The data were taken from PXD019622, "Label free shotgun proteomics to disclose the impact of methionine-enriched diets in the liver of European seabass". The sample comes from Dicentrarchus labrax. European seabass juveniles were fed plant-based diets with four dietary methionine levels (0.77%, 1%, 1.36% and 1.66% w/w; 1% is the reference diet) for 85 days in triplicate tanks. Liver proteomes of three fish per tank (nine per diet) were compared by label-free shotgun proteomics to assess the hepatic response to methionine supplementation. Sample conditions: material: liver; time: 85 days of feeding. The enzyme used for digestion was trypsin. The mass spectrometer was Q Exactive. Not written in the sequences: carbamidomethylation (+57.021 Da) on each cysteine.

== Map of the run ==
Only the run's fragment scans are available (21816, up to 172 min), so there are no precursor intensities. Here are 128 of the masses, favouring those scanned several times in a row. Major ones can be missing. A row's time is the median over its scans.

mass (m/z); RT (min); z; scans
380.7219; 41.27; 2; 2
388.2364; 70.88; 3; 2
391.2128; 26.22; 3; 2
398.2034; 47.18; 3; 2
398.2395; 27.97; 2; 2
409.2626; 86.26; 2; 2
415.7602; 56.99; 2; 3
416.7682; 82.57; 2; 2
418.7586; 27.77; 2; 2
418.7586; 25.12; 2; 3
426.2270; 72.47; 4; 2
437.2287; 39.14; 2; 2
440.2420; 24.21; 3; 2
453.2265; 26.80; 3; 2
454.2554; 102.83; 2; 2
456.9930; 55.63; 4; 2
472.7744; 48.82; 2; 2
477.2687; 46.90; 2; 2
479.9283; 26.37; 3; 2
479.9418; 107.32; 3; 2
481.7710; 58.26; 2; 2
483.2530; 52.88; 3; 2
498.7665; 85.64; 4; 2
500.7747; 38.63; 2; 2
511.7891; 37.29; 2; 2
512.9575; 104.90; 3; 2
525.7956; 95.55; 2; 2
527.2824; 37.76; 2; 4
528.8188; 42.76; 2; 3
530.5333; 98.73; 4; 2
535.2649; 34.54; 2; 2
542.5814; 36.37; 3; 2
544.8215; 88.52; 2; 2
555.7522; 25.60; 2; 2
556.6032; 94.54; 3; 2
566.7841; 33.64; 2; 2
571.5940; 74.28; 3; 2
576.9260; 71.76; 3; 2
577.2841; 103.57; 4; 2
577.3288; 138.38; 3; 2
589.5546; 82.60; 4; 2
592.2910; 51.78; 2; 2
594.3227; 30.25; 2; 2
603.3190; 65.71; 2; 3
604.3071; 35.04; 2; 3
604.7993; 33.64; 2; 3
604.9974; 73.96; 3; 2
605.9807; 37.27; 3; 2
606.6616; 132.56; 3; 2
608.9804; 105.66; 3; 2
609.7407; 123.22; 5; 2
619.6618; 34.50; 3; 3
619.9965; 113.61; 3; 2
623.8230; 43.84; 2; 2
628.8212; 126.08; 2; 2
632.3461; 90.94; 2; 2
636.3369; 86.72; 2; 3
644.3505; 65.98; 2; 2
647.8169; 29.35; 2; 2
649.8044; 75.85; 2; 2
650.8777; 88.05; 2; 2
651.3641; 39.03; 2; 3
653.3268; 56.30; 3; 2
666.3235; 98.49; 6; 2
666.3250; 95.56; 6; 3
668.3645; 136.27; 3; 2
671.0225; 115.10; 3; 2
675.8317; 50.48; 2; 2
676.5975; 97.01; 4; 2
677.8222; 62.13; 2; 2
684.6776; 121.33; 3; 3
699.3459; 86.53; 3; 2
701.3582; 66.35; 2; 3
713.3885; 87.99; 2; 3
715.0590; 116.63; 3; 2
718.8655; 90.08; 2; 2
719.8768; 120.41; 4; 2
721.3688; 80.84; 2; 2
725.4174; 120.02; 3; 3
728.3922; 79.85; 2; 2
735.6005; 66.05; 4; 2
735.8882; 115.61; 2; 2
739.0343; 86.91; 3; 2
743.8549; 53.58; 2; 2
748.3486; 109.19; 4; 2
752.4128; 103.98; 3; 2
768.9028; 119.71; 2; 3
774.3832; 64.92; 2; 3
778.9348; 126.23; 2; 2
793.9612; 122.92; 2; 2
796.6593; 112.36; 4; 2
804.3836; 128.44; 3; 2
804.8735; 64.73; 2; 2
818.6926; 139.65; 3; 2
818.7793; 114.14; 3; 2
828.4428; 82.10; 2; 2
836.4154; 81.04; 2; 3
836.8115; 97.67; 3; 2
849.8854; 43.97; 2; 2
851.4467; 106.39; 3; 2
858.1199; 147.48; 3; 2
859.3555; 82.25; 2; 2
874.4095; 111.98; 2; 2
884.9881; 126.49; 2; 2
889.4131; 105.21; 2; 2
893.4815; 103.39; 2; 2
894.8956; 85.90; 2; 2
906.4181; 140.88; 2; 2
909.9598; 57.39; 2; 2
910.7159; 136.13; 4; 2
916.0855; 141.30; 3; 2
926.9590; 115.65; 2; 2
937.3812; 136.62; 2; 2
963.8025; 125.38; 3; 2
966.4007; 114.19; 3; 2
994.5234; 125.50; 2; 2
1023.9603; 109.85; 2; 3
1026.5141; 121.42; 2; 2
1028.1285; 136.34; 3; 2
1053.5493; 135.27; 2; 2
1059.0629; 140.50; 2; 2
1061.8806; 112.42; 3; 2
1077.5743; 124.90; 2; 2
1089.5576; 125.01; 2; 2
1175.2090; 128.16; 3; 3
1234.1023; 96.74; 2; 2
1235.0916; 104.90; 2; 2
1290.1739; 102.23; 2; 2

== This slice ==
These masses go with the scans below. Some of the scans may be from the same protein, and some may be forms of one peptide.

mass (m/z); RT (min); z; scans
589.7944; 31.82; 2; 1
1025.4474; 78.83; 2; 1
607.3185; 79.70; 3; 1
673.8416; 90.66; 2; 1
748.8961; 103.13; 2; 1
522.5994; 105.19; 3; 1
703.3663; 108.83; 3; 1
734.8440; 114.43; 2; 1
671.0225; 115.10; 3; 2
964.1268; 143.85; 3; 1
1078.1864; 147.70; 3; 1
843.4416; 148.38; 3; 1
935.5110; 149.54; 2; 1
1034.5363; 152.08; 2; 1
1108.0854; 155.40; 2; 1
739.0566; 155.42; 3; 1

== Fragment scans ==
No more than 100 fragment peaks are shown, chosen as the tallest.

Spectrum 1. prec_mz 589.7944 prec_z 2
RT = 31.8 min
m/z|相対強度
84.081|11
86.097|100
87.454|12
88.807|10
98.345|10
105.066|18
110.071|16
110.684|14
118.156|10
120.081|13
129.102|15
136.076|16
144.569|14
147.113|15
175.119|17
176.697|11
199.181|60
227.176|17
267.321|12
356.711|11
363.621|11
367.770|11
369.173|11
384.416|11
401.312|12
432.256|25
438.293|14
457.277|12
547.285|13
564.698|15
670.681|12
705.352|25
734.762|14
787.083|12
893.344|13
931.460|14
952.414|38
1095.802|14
Suggested sequence: LLSCSADGTVR (0.99)
Ions assigned:
ion	m/z
immonium L/I	86.10
y1+	175.12
a2+	199.18
b2+	227.18
y4+	432.26
y5+	547.29
y7+	705.35
y9+	952.41

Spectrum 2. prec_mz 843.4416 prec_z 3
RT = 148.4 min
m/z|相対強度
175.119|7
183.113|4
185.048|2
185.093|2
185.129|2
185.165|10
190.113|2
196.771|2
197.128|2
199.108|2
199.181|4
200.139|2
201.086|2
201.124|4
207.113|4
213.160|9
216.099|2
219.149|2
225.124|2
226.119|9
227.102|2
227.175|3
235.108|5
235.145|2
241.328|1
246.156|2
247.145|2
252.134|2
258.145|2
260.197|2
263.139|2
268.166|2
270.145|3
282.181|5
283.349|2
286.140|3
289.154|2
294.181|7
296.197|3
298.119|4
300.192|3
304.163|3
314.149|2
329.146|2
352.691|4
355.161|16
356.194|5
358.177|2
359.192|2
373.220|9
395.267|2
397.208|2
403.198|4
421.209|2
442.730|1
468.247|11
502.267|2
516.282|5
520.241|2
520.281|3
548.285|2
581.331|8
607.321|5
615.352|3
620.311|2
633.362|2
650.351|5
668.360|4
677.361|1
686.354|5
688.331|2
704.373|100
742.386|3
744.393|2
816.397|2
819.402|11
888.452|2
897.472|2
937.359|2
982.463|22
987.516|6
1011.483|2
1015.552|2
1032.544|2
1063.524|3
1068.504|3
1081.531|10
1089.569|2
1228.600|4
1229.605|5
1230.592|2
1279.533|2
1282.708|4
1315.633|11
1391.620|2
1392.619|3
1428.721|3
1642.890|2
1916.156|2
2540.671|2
Suggested sequence: LVSIGYPQELLSFVYDPSFPTR (0.99)
Ions assigned:
ion	m/z
y1+	175.12
internal SI-H2O	183.11
internal PS	185.09
a2+	185.17
internal PT	199.11
internal LL-CO	199.18
internal SI	201.12
internal SF-CO	207.11
b2+	213.16
internal FV-CO	219.15
internal PQ	226.12
internal LL	227.18
internal SF	235.11
internal VY-CO	235.15
internal FV	247.15
y4-NH3++	252.13
internal SIG	258.15
internal VY	263.14
b3-H2O+	282.18
b3+	300.19
y5++	304.16
y6++	352.69
internal PQE	355.16
y3-NH3+	356.19
y3+	373.22
b4-H2O+	395.27
internal SIGY	421.21
internal PQEL	468.25
internal PQELL	581.33
y5+	607.32
b6-H2O+	615.35
b6+	633.36
internal PQELLS	668.36
y6+	704.37
y7+	819.40
y8+	982.46
b9+	987.52
y9-H2O+	1063.52
y9+	1081.53
y10+	1228.60
y10+ 13C	1229.61
b12-H2O+	1282.71
y11+	1315.63
y12+	1428.72

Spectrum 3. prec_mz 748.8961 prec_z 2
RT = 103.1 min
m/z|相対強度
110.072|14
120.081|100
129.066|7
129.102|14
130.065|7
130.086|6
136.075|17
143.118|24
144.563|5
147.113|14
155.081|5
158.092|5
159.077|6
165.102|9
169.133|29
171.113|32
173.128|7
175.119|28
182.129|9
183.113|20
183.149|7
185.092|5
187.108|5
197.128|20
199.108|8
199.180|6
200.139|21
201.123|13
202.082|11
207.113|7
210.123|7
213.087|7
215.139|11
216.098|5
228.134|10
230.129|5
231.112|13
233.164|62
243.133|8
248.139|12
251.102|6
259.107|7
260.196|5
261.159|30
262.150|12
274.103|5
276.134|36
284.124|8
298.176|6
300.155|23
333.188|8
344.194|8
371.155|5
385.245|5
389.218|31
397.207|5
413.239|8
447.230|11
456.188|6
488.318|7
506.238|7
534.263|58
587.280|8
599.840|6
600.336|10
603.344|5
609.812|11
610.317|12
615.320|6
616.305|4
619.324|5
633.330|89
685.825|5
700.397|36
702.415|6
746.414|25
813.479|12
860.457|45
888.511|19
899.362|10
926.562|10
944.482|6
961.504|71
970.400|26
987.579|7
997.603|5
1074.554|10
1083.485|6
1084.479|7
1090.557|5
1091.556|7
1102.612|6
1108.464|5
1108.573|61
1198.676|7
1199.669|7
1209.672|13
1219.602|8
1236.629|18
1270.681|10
Suggested sequence: IFQFTNIVSNASR (0.99)
Ions assigned:
ion	m/z
immonium F	120.08
y1-NH3+	158.09
internal AS	159.08
y1+	175.12
internal VS	187.11
internal NI-CO	200.14
internal SN	202.08
internal TN	216.10
internal NI	228.13
a2+	233.16
internal FQ-CO	248.14
b2+	261.16
y2+	262.15
internal FQ	276.13
y3+	333.19
b3+	389.22
y4+	447.23
y5+	534.26
y11-H2O++	609.81
y11-H2O++ 13C	610.32
y6-H2O+	615.32
y6-NH3+	616.31
b5-H2O+	619.32
y6+	633.33
y7+	746.41
y8+	860.46
y9-NH3+	944.48
y9+	961.50
y10-H2O+	1090.56
y10-NH3+	1091.56
y10+	1108.57
y11-NH3+	1219.60
y11+	1236.63

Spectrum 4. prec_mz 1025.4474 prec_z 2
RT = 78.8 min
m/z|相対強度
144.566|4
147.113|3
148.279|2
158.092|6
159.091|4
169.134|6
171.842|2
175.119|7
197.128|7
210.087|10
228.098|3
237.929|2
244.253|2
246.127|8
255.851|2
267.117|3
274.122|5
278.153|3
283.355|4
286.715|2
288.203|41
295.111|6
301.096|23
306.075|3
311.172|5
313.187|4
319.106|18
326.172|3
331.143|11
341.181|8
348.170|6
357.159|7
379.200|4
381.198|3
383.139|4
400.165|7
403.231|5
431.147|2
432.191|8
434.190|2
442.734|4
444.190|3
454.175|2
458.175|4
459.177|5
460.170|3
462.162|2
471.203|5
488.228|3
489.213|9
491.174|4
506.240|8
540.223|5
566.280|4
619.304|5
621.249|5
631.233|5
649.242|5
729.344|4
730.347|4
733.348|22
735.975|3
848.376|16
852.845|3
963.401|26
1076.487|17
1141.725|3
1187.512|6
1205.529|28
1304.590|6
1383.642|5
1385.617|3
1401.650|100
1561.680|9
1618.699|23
Suggested sequence: ASCLGCPVEIDDNSEDLR (0.99)
Ions assigned:
ion	m/z
y1-NH3+	158.09
internal PV-CO	169.13
y1+	175.12
internal PV	197.13
internal CL-CO	246.13
internal CL	274.12
y2+	288.20
b3-H2O+	301.10
b3+	319.11
internal PVE	326.17
internal CLG	331.14
internal CPV	357.16
y3+	403.23
b4+	432.19
b5-H2O+	471.20
b5+	489.21
internal CLGC	491.17
y5+	619.30
a6+	621.25
b6-H2O+	631.23
b6+	649.24
y6+	733.35
y7+	848.38
y8+	963.40
y9+	1076.49
y10-H2O+	1187.51
y10+	1205.53
y11+	1304.59
y12-H2O+	1383.64
y12+	1401.65
y13+	1561.68
y14+	1618.70

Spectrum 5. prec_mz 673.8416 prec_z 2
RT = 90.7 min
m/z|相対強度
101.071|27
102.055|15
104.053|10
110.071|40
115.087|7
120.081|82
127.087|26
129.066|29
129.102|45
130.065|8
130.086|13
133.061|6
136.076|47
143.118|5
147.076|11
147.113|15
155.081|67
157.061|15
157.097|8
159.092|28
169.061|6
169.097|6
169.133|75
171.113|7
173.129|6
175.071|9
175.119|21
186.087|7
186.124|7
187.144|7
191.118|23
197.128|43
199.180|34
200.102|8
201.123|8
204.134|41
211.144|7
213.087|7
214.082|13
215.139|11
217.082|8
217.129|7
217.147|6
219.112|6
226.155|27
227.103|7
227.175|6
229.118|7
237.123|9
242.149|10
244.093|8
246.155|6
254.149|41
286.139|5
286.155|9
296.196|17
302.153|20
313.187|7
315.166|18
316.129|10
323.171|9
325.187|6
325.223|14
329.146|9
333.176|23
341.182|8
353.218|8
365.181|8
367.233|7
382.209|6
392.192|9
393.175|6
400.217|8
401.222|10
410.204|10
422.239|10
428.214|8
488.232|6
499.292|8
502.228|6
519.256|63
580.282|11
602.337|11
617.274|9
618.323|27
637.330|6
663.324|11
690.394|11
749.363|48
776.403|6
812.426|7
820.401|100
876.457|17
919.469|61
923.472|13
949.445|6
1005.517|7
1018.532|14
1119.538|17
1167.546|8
Suggested sequence: SSGPVVAMVWEGK (0.99)
Ions assigned:
ion	m/z
immonium E	102.06
immonium M	104.05
y1-H2O+	129.10
y1-NH3+	130.09
a2+	147.08
y1+	147.11
b2-H2O+	157.06
immonium W	159.09
b2+	175.07
y2-H2O+	186.12
y2+	204.13
b3-H2O+	214.08
internal GPV	254.15
internal PVV	296.20
internal VAM	302.15
y3-H2O+	315.17
b4+	329.15
y3+	333.18
internal SGPV	341.18
internal GPVV	353.22
internal PVVA	367.23
a5+	400.22
internal VVAM	401.22
b5-H2O+	410.20
b5+	428.21
internal AMVW	488.23
y4-NH3+	502.23
y4+	519.26
y5+	618.32
y6+	749.36
y7+	820.40
y8+	919.47
y9+	1018.53

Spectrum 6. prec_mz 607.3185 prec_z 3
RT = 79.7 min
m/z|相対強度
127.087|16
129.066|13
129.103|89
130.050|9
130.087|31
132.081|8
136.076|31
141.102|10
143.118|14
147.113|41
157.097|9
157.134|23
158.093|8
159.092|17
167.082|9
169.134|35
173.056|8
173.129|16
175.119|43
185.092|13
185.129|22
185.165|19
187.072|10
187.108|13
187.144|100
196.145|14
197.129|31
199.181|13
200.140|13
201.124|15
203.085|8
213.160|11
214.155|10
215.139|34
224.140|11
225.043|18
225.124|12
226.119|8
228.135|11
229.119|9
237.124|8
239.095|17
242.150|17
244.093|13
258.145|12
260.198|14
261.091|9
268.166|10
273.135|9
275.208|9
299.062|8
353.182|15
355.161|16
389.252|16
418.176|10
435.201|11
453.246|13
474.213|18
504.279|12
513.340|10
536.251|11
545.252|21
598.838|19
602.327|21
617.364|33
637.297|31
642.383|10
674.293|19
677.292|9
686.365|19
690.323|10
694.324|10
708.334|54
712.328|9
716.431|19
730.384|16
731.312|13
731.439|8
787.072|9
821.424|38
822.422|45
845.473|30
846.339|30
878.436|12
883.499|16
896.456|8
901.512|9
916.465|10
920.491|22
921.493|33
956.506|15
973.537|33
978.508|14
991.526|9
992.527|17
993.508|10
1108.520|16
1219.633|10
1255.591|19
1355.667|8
Suggested sequence: no reliable match

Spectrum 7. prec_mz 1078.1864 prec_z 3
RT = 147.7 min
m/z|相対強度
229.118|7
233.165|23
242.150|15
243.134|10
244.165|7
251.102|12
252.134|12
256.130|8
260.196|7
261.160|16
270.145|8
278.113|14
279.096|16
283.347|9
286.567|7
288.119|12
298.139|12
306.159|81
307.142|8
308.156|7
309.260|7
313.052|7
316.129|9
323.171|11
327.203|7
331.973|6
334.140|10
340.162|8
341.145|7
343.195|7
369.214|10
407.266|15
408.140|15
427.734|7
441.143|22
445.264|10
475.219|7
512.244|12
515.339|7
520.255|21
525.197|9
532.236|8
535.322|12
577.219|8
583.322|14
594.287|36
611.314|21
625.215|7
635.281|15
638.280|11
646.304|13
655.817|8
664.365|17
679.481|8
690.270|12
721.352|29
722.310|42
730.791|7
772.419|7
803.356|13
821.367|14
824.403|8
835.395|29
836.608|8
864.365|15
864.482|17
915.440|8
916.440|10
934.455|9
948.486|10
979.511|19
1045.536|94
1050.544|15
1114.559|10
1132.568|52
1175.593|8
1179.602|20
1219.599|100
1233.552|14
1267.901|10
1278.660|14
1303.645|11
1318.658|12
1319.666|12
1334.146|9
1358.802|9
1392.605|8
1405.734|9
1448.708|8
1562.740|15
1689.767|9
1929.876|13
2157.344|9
Suggested sequence: IFEGSDATLQLQGFYDEVSSPLLSDVDMR (0.99)
Ions assigned:
ion	m/z
internal EV	229.12
a2+	233.17
internal LQ	242.15
internal YD-CO	251.10
b2+	261.16
internal YD	279.10
internal DAT	288.12
y2+	306.16
internal FEG-H2O	316.13
internal FEG	334.14
internal TLQ	343.20
internal YDE	408.14
y4+	520.26
y5+	635.28
y6+	722.31
b8-H2O+	803.36
b8+	821.37
y7+	835.40
b9-H2O+	916.44
b9+	934.46
y8+	948.49
y9+	1045.54
y10-H2O+	1114.56
y10+	1132.57
b11+	1175.59
y11+	1219.60
b12+	1303.65
y12+	1318.66
y12+ 13C	1319.67
y14+	1562.74
y17+	1929.88

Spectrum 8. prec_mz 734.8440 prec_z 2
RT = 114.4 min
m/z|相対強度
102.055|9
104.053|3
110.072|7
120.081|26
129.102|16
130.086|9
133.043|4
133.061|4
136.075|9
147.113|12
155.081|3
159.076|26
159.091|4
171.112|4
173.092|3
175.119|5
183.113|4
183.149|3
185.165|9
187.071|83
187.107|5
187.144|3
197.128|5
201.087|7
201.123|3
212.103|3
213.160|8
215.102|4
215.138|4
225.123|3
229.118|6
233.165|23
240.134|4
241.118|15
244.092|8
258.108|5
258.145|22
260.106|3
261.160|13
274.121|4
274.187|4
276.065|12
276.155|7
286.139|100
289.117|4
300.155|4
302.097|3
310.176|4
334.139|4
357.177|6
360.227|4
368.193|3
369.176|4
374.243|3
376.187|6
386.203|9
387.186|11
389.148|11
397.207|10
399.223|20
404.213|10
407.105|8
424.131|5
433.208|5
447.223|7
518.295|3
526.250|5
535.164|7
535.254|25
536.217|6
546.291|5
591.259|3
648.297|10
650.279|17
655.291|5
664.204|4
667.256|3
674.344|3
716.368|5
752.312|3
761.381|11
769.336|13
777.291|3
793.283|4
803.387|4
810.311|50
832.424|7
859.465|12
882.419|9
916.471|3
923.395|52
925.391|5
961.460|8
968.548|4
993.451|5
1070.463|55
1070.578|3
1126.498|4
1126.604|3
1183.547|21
Suggested sequence: DAVLFLCDMQEK (0.99)
Ions assigned:
ion	m/z
immonium E	102.06
immonium M	104.05
immonium F	120.08
y1-H2O+	129.10
y1-NH3+	130.09
immonium C(cam)	133.04
y1+	147.11
a2+	159.08
internal AV	171.11
internal VL-CO	185.17
b2+	187.07
internal VL	213.16
internal LF-CO	233.17
internal QE	258.11
a3+	258.15
internal MQ	260.11
internal LF	261.16
internal LC	274.12
internal CD	276.07
y2+	276.16
b3+	286.14
internal VLF	360.23
internal LFL	374.24
y3-H2O+	386.20
y3-NH3+	387.19
internal LCD	389.15
b4+	399.22
y3+	404.21
internal CDM	407.11
a5+	518.30
internal CDMQ	535.16
y4+	535.25
internal FLCD	536.22
b5+	546.29
y5+	650.28
y6-NH3+	793.28
y6+	810.31
y7+	923.40
y8+	1070.46
y9+	1183.55

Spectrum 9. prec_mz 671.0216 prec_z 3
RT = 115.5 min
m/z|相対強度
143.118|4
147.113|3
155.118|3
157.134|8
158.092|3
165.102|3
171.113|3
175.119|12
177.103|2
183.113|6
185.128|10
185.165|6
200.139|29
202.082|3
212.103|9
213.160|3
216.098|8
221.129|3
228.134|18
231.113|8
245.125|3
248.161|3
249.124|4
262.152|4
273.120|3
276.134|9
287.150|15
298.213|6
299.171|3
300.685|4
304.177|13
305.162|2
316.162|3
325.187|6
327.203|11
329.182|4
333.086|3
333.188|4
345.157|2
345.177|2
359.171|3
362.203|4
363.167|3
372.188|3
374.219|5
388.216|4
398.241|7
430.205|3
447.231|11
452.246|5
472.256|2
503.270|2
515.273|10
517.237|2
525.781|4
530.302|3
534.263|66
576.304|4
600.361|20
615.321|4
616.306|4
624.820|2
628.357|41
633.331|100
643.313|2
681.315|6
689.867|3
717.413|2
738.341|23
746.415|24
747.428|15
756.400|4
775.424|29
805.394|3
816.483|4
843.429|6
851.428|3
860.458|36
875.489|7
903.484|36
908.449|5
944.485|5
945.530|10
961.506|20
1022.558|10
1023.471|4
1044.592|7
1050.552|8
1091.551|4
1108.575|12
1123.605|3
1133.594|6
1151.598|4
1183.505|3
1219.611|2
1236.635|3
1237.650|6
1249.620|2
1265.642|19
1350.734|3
Against scan 3, the neutral mass is about 514.27 Da heavier. The peaks in common include scan 3's y4+, y5+, y6+, y7+, y8+, y9+, y10+ and y11+. Moved by the same mass: that scan's b2+ to 775.42 (b6+ here), b3+ to 903.48 (b7+ here).
Suggested sequence: FRPNIFQFTNIVSNASR (0.99)
Ions assigned:
ion	m/z
y1-NH3+	158.09
y1+	175.12
internal IV-CO	185.17
internal NI-CO	200.14
internal SN	202.08
internal PN	212.10
internal IV	213.16
internal TN	216.10
internal FT-CO	221.13
internal NI	228.13
internal FT-H2O	231.11
y2-NH3+	245.13
internal FT	249.12
y2+	262.15
internal SNA	273.12
internal FQ	276.13
b2-NH3+	287.15
b2+	304.18
y3-NH3+	316.16
internal PNI	325.19
internal NIV	327.20
internal TNI	329.18
y3+	333.19
internal FTN-H2O	345.16
internal FTN	363.17
internal VSNA	372.19
b6++	388.22
y4-NH3+	430.21
y4+	447.23
b7++	452.25
y9-H2O++	472.26
b4+	515.27
y5-NH3+	517.24
b8++	525.78
y5+	534.26
b9++	576.30
a5+	600.36
y6-H2O+	615.32
y6-NH3+	616.31
b5+	628.36
y6+	633.33
b11++	689.87
y7+	746.42
a6+	747.43
b6+	775.42
y8-NH3+	843.43
y8+	860.46
a7+	875.49
b7+	903.48
y9-NH3+	944.49
y9+	961.51
a8+	1022.56
b8+	1050.55
y10-NH3+	1091.55
y10+	1108.58
a9+	1123.61
b9-H2O+	1133.59
b9+	1151.60
y11-NH3+	1219.61
y11+	1236.64
a10+	1237.65
b10+	1265.64

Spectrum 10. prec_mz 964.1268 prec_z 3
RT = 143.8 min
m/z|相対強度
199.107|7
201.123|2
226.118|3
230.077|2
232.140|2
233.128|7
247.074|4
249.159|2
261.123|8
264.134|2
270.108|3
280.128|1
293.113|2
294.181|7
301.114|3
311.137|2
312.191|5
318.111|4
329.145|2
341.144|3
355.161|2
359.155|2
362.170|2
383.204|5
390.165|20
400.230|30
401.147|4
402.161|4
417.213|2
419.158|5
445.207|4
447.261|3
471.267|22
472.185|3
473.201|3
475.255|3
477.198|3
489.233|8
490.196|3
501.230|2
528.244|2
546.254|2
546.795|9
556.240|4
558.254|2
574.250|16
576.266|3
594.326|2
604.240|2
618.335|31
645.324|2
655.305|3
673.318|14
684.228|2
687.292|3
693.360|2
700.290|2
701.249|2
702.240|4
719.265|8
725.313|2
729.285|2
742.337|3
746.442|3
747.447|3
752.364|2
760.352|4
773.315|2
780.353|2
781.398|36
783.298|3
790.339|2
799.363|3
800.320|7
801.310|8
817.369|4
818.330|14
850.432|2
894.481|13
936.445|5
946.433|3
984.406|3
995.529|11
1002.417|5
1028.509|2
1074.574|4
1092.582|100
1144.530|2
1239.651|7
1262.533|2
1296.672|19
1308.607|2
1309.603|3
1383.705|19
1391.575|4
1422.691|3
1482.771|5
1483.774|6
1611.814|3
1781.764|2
Suggested sequence: no confident match

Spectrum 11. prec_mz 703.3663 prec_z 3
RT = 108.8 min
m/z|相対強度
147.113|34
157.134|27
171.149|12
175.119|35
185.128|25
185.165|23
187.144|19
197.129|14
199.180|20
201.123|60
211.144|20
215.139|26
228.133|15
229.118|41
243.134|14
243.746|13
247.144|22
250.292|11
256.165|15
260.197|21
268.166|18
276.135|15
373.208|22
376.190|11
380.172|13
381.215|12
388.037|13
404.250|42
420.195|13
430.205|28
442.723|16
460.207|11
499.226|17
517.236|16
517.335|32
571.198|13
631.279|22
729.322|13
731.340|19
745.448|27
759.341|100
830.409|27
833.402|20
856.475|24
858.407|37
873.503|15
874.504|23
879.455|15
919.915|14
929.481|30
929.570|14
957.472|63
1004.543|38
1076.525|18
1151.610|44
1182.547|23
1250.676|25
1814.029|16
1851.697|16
Suggested sequence: RESGSNQVVFMQLDLGSLK (0.99)
Ions assigned:
ion	m/z
y1+	147.11
internal SL	201.12
internal QV	228.13
internal LD	229.12
internal VF	247.14
y2+	260.20
b7++	380.17
y4+	404.25
b4+	430.21
b5-H2O+	499.23
b5+	517.24
y5+	517.34
b6+	631.28
a7+	731.34
y7+	745.45
b7+	759.34
a8+	830.41
y8-NH3+	856.48
b8+	858.41
y8+	873.50
a9+	929.48
b9+	957.47
y9+	1004.54
y10+	1151.61
y11+	1250.68

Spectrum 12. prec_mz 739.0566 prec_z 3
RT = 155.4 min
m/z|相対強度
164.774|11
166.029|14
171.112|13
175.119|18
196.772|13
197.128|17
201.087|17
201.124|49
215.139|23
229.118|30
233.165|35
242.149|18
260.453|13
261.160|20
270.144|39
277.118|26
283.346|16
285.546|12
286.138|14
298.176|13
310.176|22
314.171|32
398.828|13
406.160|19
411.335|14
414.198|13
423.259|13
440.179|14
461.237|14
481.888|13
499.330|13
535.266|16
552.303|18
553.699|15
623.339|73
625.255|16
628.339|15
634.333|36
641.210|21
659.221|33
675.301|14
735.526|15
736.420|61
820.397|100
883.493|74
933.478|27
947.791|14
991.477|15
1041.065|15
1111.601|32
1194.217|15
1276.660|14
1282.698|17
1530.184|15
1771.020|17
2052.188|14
Suggested sequence: SSLFEELQGLDIFLAELYK (0.90)
Ions assigned:
ion	m/z
b3-H2O+	270.14
internal GLD	286.14
y2+	310.18
internal LAE	314.17
internal FEE	406.16
internal QGLD	414.20
y3+	423.26
internal FLAE	461.24
y4+	552.30
y5+	623.34
b6-H2O+	675.30
y6+	736.42
y7+	883.49
b9+	991.48
y9+	1111.60

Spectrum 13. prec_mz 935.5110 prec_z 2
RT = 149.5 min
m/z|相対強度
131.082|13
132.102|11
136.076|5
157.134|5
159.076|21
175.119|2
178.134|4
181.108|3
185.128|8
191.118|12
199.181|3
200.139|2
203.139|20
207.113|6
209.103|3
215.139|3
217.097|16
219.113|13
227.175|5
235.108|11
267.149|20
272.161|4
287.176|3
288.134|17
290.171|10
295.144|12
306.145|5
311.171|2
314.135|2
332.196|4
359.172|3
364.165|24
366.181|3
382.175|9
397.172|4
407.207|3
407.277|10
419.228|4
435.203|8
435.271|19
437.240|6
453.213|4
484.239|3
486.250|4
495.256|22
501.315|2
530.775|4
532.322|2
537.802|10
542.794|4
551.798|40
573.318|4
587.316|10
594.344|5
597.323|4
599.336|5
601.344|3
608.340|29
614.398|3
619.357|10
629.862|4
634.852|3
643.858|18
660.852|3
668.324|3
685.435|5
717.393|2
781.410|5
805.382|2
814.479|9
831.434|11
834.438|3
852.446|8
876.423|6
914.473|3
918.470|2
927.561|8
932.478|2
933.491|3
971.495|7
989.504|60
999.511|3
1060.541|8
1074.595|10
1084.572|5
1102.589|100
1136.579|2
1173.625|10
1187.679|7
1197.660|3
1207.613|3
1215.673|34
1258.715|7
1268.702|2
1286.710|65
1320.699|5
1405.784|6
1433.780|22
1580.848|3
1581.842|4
Suggested sequence: LLAHPSPDTGLLAFFSAL (0.99)
Ions assigned:
ion	m/z
internal TG-CO	131.08
y1+	132.10
internal TG	159.08
internal AH-CO	181.11
y2-H2O+	185.13
internal AF-CO	191.12
a2+	199.18
y2+	203.14
internal FS-CO	207.11
internal AH	209.10
internal FS-H2O	217.10
internal AF	219.11
b2+	227.18
internal FS	235.11
internal FF-CO	267.15
y3-H2O+	272.16
internal FSA-H2O	288.13
y3+	290.17
internal FF	295.14
internal FSA	306.15
internal PDT	314.14
internal LAF	332.20
internal FFS-H2O	364.17
internal AFF	366.18
internal FFS	382.18
internal PSPD	397.17
a4+	407.28
y4-H2O+	419.23
b4+	435.27
y4+	437.24
internal AFFS	453.21
internal PDTGL	484.24
b10-H2O++	486.25
b10++	495.26
b5+	532.32
b11-H2O++	542.79
b11++	551.80
internal PDTGLL	597.32
b12-H2O++	599.34
b6-H2O+	601.34
b12++	608.34
b6+	619.36
b13-H2O++	634.85
b13++	643.86
b14++	717.39
b8+	831.43
b16++	834.44
b9-H2O+	914.47
b9+	932.48
b10-H2O+	971.50
b10+	989.50
a11+	1074.60
b11-H2O+	1084.57
b11+	1102.59
a12+	1187.68
b12-H2O+	1197.66
b12+	1215.67
a13+	1258.72
b13-H2O+	1268.70
b13+	1286.71
a14+	1405.78
b14+	1433.78
b15+	1580.85
b15+ 13C	1581.84

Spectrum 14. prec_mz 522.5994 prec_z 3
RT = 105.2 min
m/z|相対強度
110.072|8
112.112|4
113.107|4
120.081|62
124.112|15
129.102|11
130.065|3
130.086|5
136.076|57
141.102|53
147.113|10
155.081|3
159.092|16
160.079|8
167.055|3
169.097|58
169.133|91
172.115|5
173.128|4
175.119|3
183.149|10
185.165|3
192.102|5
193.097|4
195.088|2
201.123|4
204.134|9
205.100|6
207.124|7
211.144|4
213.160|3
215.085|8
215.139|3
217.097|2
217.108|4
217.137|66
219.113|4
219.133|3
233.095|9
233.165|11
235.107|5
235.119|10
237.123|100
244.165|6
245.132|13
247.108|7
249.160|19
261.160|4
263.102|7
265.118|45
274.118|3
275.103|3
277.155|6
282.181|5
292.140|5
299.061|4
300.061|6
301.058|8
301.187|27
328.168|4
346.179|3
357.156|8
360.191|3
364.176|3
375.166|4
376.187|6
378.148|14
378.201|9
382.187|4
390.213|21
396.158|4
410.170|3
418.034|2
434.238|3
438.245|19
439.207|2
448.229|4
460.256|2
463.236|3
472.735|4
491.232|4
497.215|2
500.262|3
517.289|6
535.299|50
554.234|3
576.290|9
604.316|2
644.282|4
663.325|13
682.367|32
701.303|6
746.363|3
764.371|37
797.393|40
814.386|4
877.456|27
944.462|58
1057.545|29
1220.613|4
Suggested sequence: IMTYLFDFPHGPK (0.99)
Ions assigned:
ion	m/z
immonium H	110.07
immonium F	120.08
y1-H2O+	129.10
y1-NH3+	130.09
immonium Y	136.08
y1+	147.11
a2+	217.14
y2+	244.17
b2+	245.13
internal PHG	292.14
y3+	301.19
b3-H2O+	328.17
b3+	346.18
internal TYL-H2O	360.19
internal LFD	376.19
internal MTY-H2O	378.15
internal TYL	378.20
internal FPH	382.19
internal MTY	396.16
internal FDF	410.17
y4+	438.25
internal FPHG	439.21
y8++	472.74
b4-H2O+	491.23
internal DFPH	497.22
y5+	535.30
b5-H2O+	604.32
y6+	682.37
y7+	797.39
y8+	944.46
y9+	1057.55
y10+	1220.61

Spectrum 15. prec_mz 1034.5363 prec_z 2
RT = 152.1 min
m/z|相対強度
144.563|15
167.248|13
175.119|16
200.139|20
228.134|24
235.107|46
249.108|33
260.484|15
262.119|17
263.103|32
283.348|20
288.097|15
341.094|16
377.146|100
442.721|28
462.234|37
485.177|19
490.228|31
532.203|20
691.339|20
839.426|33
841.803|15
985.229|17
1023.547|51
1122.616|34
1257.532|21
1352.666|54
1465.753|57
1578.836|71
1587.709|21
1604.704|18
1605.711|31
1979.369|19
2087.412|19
Suggested sequence: DFNIILDDVAITELSFSR (0.99)
Ions assigned:
ion	m/z
y1+	175.12
internal NI-CO	200.14
internal NI	228.13
a2+	235.11
internal FN	262.12
b2+	263.10
b3+	377.15
a4+	462.23
b4+	490.23
y7+	839.43
y9+	1023.55
y10+	1122.62
y12+	1352.67
y13+	1465.75
y14+	1578.84

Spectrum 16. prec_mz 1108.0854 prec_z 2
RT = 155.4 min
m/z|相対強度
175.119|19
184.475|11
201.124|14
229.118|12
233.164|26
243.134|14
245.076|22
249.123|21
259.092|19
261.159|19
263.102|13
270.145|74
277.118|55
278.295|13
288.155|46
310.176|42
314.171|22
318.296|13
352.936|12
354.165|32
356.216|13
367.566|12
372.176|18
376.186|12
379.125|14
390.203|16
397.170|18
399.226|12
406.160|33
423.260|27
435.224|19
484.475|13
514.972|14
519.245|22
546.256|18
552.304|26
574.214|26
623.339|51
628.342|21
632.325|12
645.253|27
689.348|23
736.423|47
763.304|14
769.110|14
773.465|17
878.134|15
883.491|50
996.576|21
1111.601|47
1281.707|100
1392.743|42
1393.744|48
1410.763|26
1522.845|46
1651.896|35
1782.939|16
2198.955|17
The same neutral mass as scan 12, at another charge and at about the same time. Shared peaks include that scan's y2+, y3+, y4+, y5+, y6+, y7+ and y9+.
Suggested sequence: SSLFEELQGLDIFLAELYK (0.99)
Ions assigned:
ion	m/z
internal SL	201.12
internal LD	229.12
internal LF-CO	233.16
internal EL	243.13
internal FE-CO	249.12
internal EE	259.09
internal LF	261.16
b3-H2O+	270.15
internal FE	277.12
b3+	288.16
y2+	310.18
internal LAE	314.17
internal EEL-H2O	354.17
internal EEL	372.18
internal DIF	376.19
internal LFE	390.20
internal GLDI	399.23
internal FEE	406.16
y3+	423.26
b4+	435.22
internal LFEE	519.25
b5-H2O+	546.26
y4+	552.30
y5+	623.34
y6+	736.42
y7+	883.49
y8+	996.58
y9+	1111.60
y11+	1281.71
y12-NH3+	1392.74
y12-NH3+ 13C	1393.74
y13+	1522.85
y14+	1651.90

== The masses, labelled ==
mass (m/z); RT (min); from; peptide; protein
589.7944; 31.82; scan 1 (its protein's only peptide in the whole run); LLSCSADGTVR; Striatin (A0A8C4HFN8) (rests on one peptide)
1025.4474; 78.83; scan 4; ASCLGCPVEIDDNSEDLR; kng1
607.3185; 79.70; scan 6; unlabelled; -
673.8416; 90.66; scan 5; SSGPVVAMVWEGK; Nucleoside diphosphate kinase (A0A8C4GH80)
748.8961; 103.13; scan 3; IFQFTNIVSNASR; Isochorismatase domain containing 2 (A0A8C4DFE2)
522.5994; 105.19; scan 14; IMTYLFDFPHGPK; nt5c2b
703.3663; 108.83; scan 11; RESGSNQVVFMQLDLGSLK; Dehydrogenase/reductase (SDR family) member 13b.1 (A0A8C4E8Y3)
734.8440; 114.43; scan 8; DAVLFLCDMQEK; Isochorismatase domain containing 2 (A0A8C4DFE2)
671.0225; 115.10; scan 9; FRPNIFQFTNIVSNASR; Isochorismatase domain containing 2 (A0A8C4DFE2)
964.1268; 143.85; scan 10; unlabelled; -
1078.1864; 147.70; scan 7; IFEGSDATLQLQGFYDEVSSPLLSDVDMR; ITIH3
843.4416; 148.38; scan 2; LVSIGYPQELLSFVYDPSFPTR; nt5c2b
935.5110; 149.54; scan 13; LLAHPSPDTGLLAFFSAL; Isochorismatase domain containing 2 (A0A8C4DFE2)
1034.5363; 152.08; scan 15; DFNIILDDVAITELSFSR; Prohibitin (A0A8C4DYI6)
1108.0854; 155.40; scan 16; SSLFEELQGLDIFLAELYK; nt5c2b
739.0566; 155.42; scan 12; SSLFEELQGLDIFLAELYK; nt5c2b

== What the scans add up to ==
- Scans 2, 12, 14 and 16: 3 peptides of 5'-nucleotidase, cytosolic IIb (nt5c2b, A0A8C4IGP8). These scans cover residues 109-130, 276-288 and 403-421 of its 595 residues.
- Scans 3, 8, 9 and 13: 4 peptides of Isochorismatase domain containing 2 (A0A8C4DFE2). These scans cover residues 31-59 and 200-217 of its 217 residues.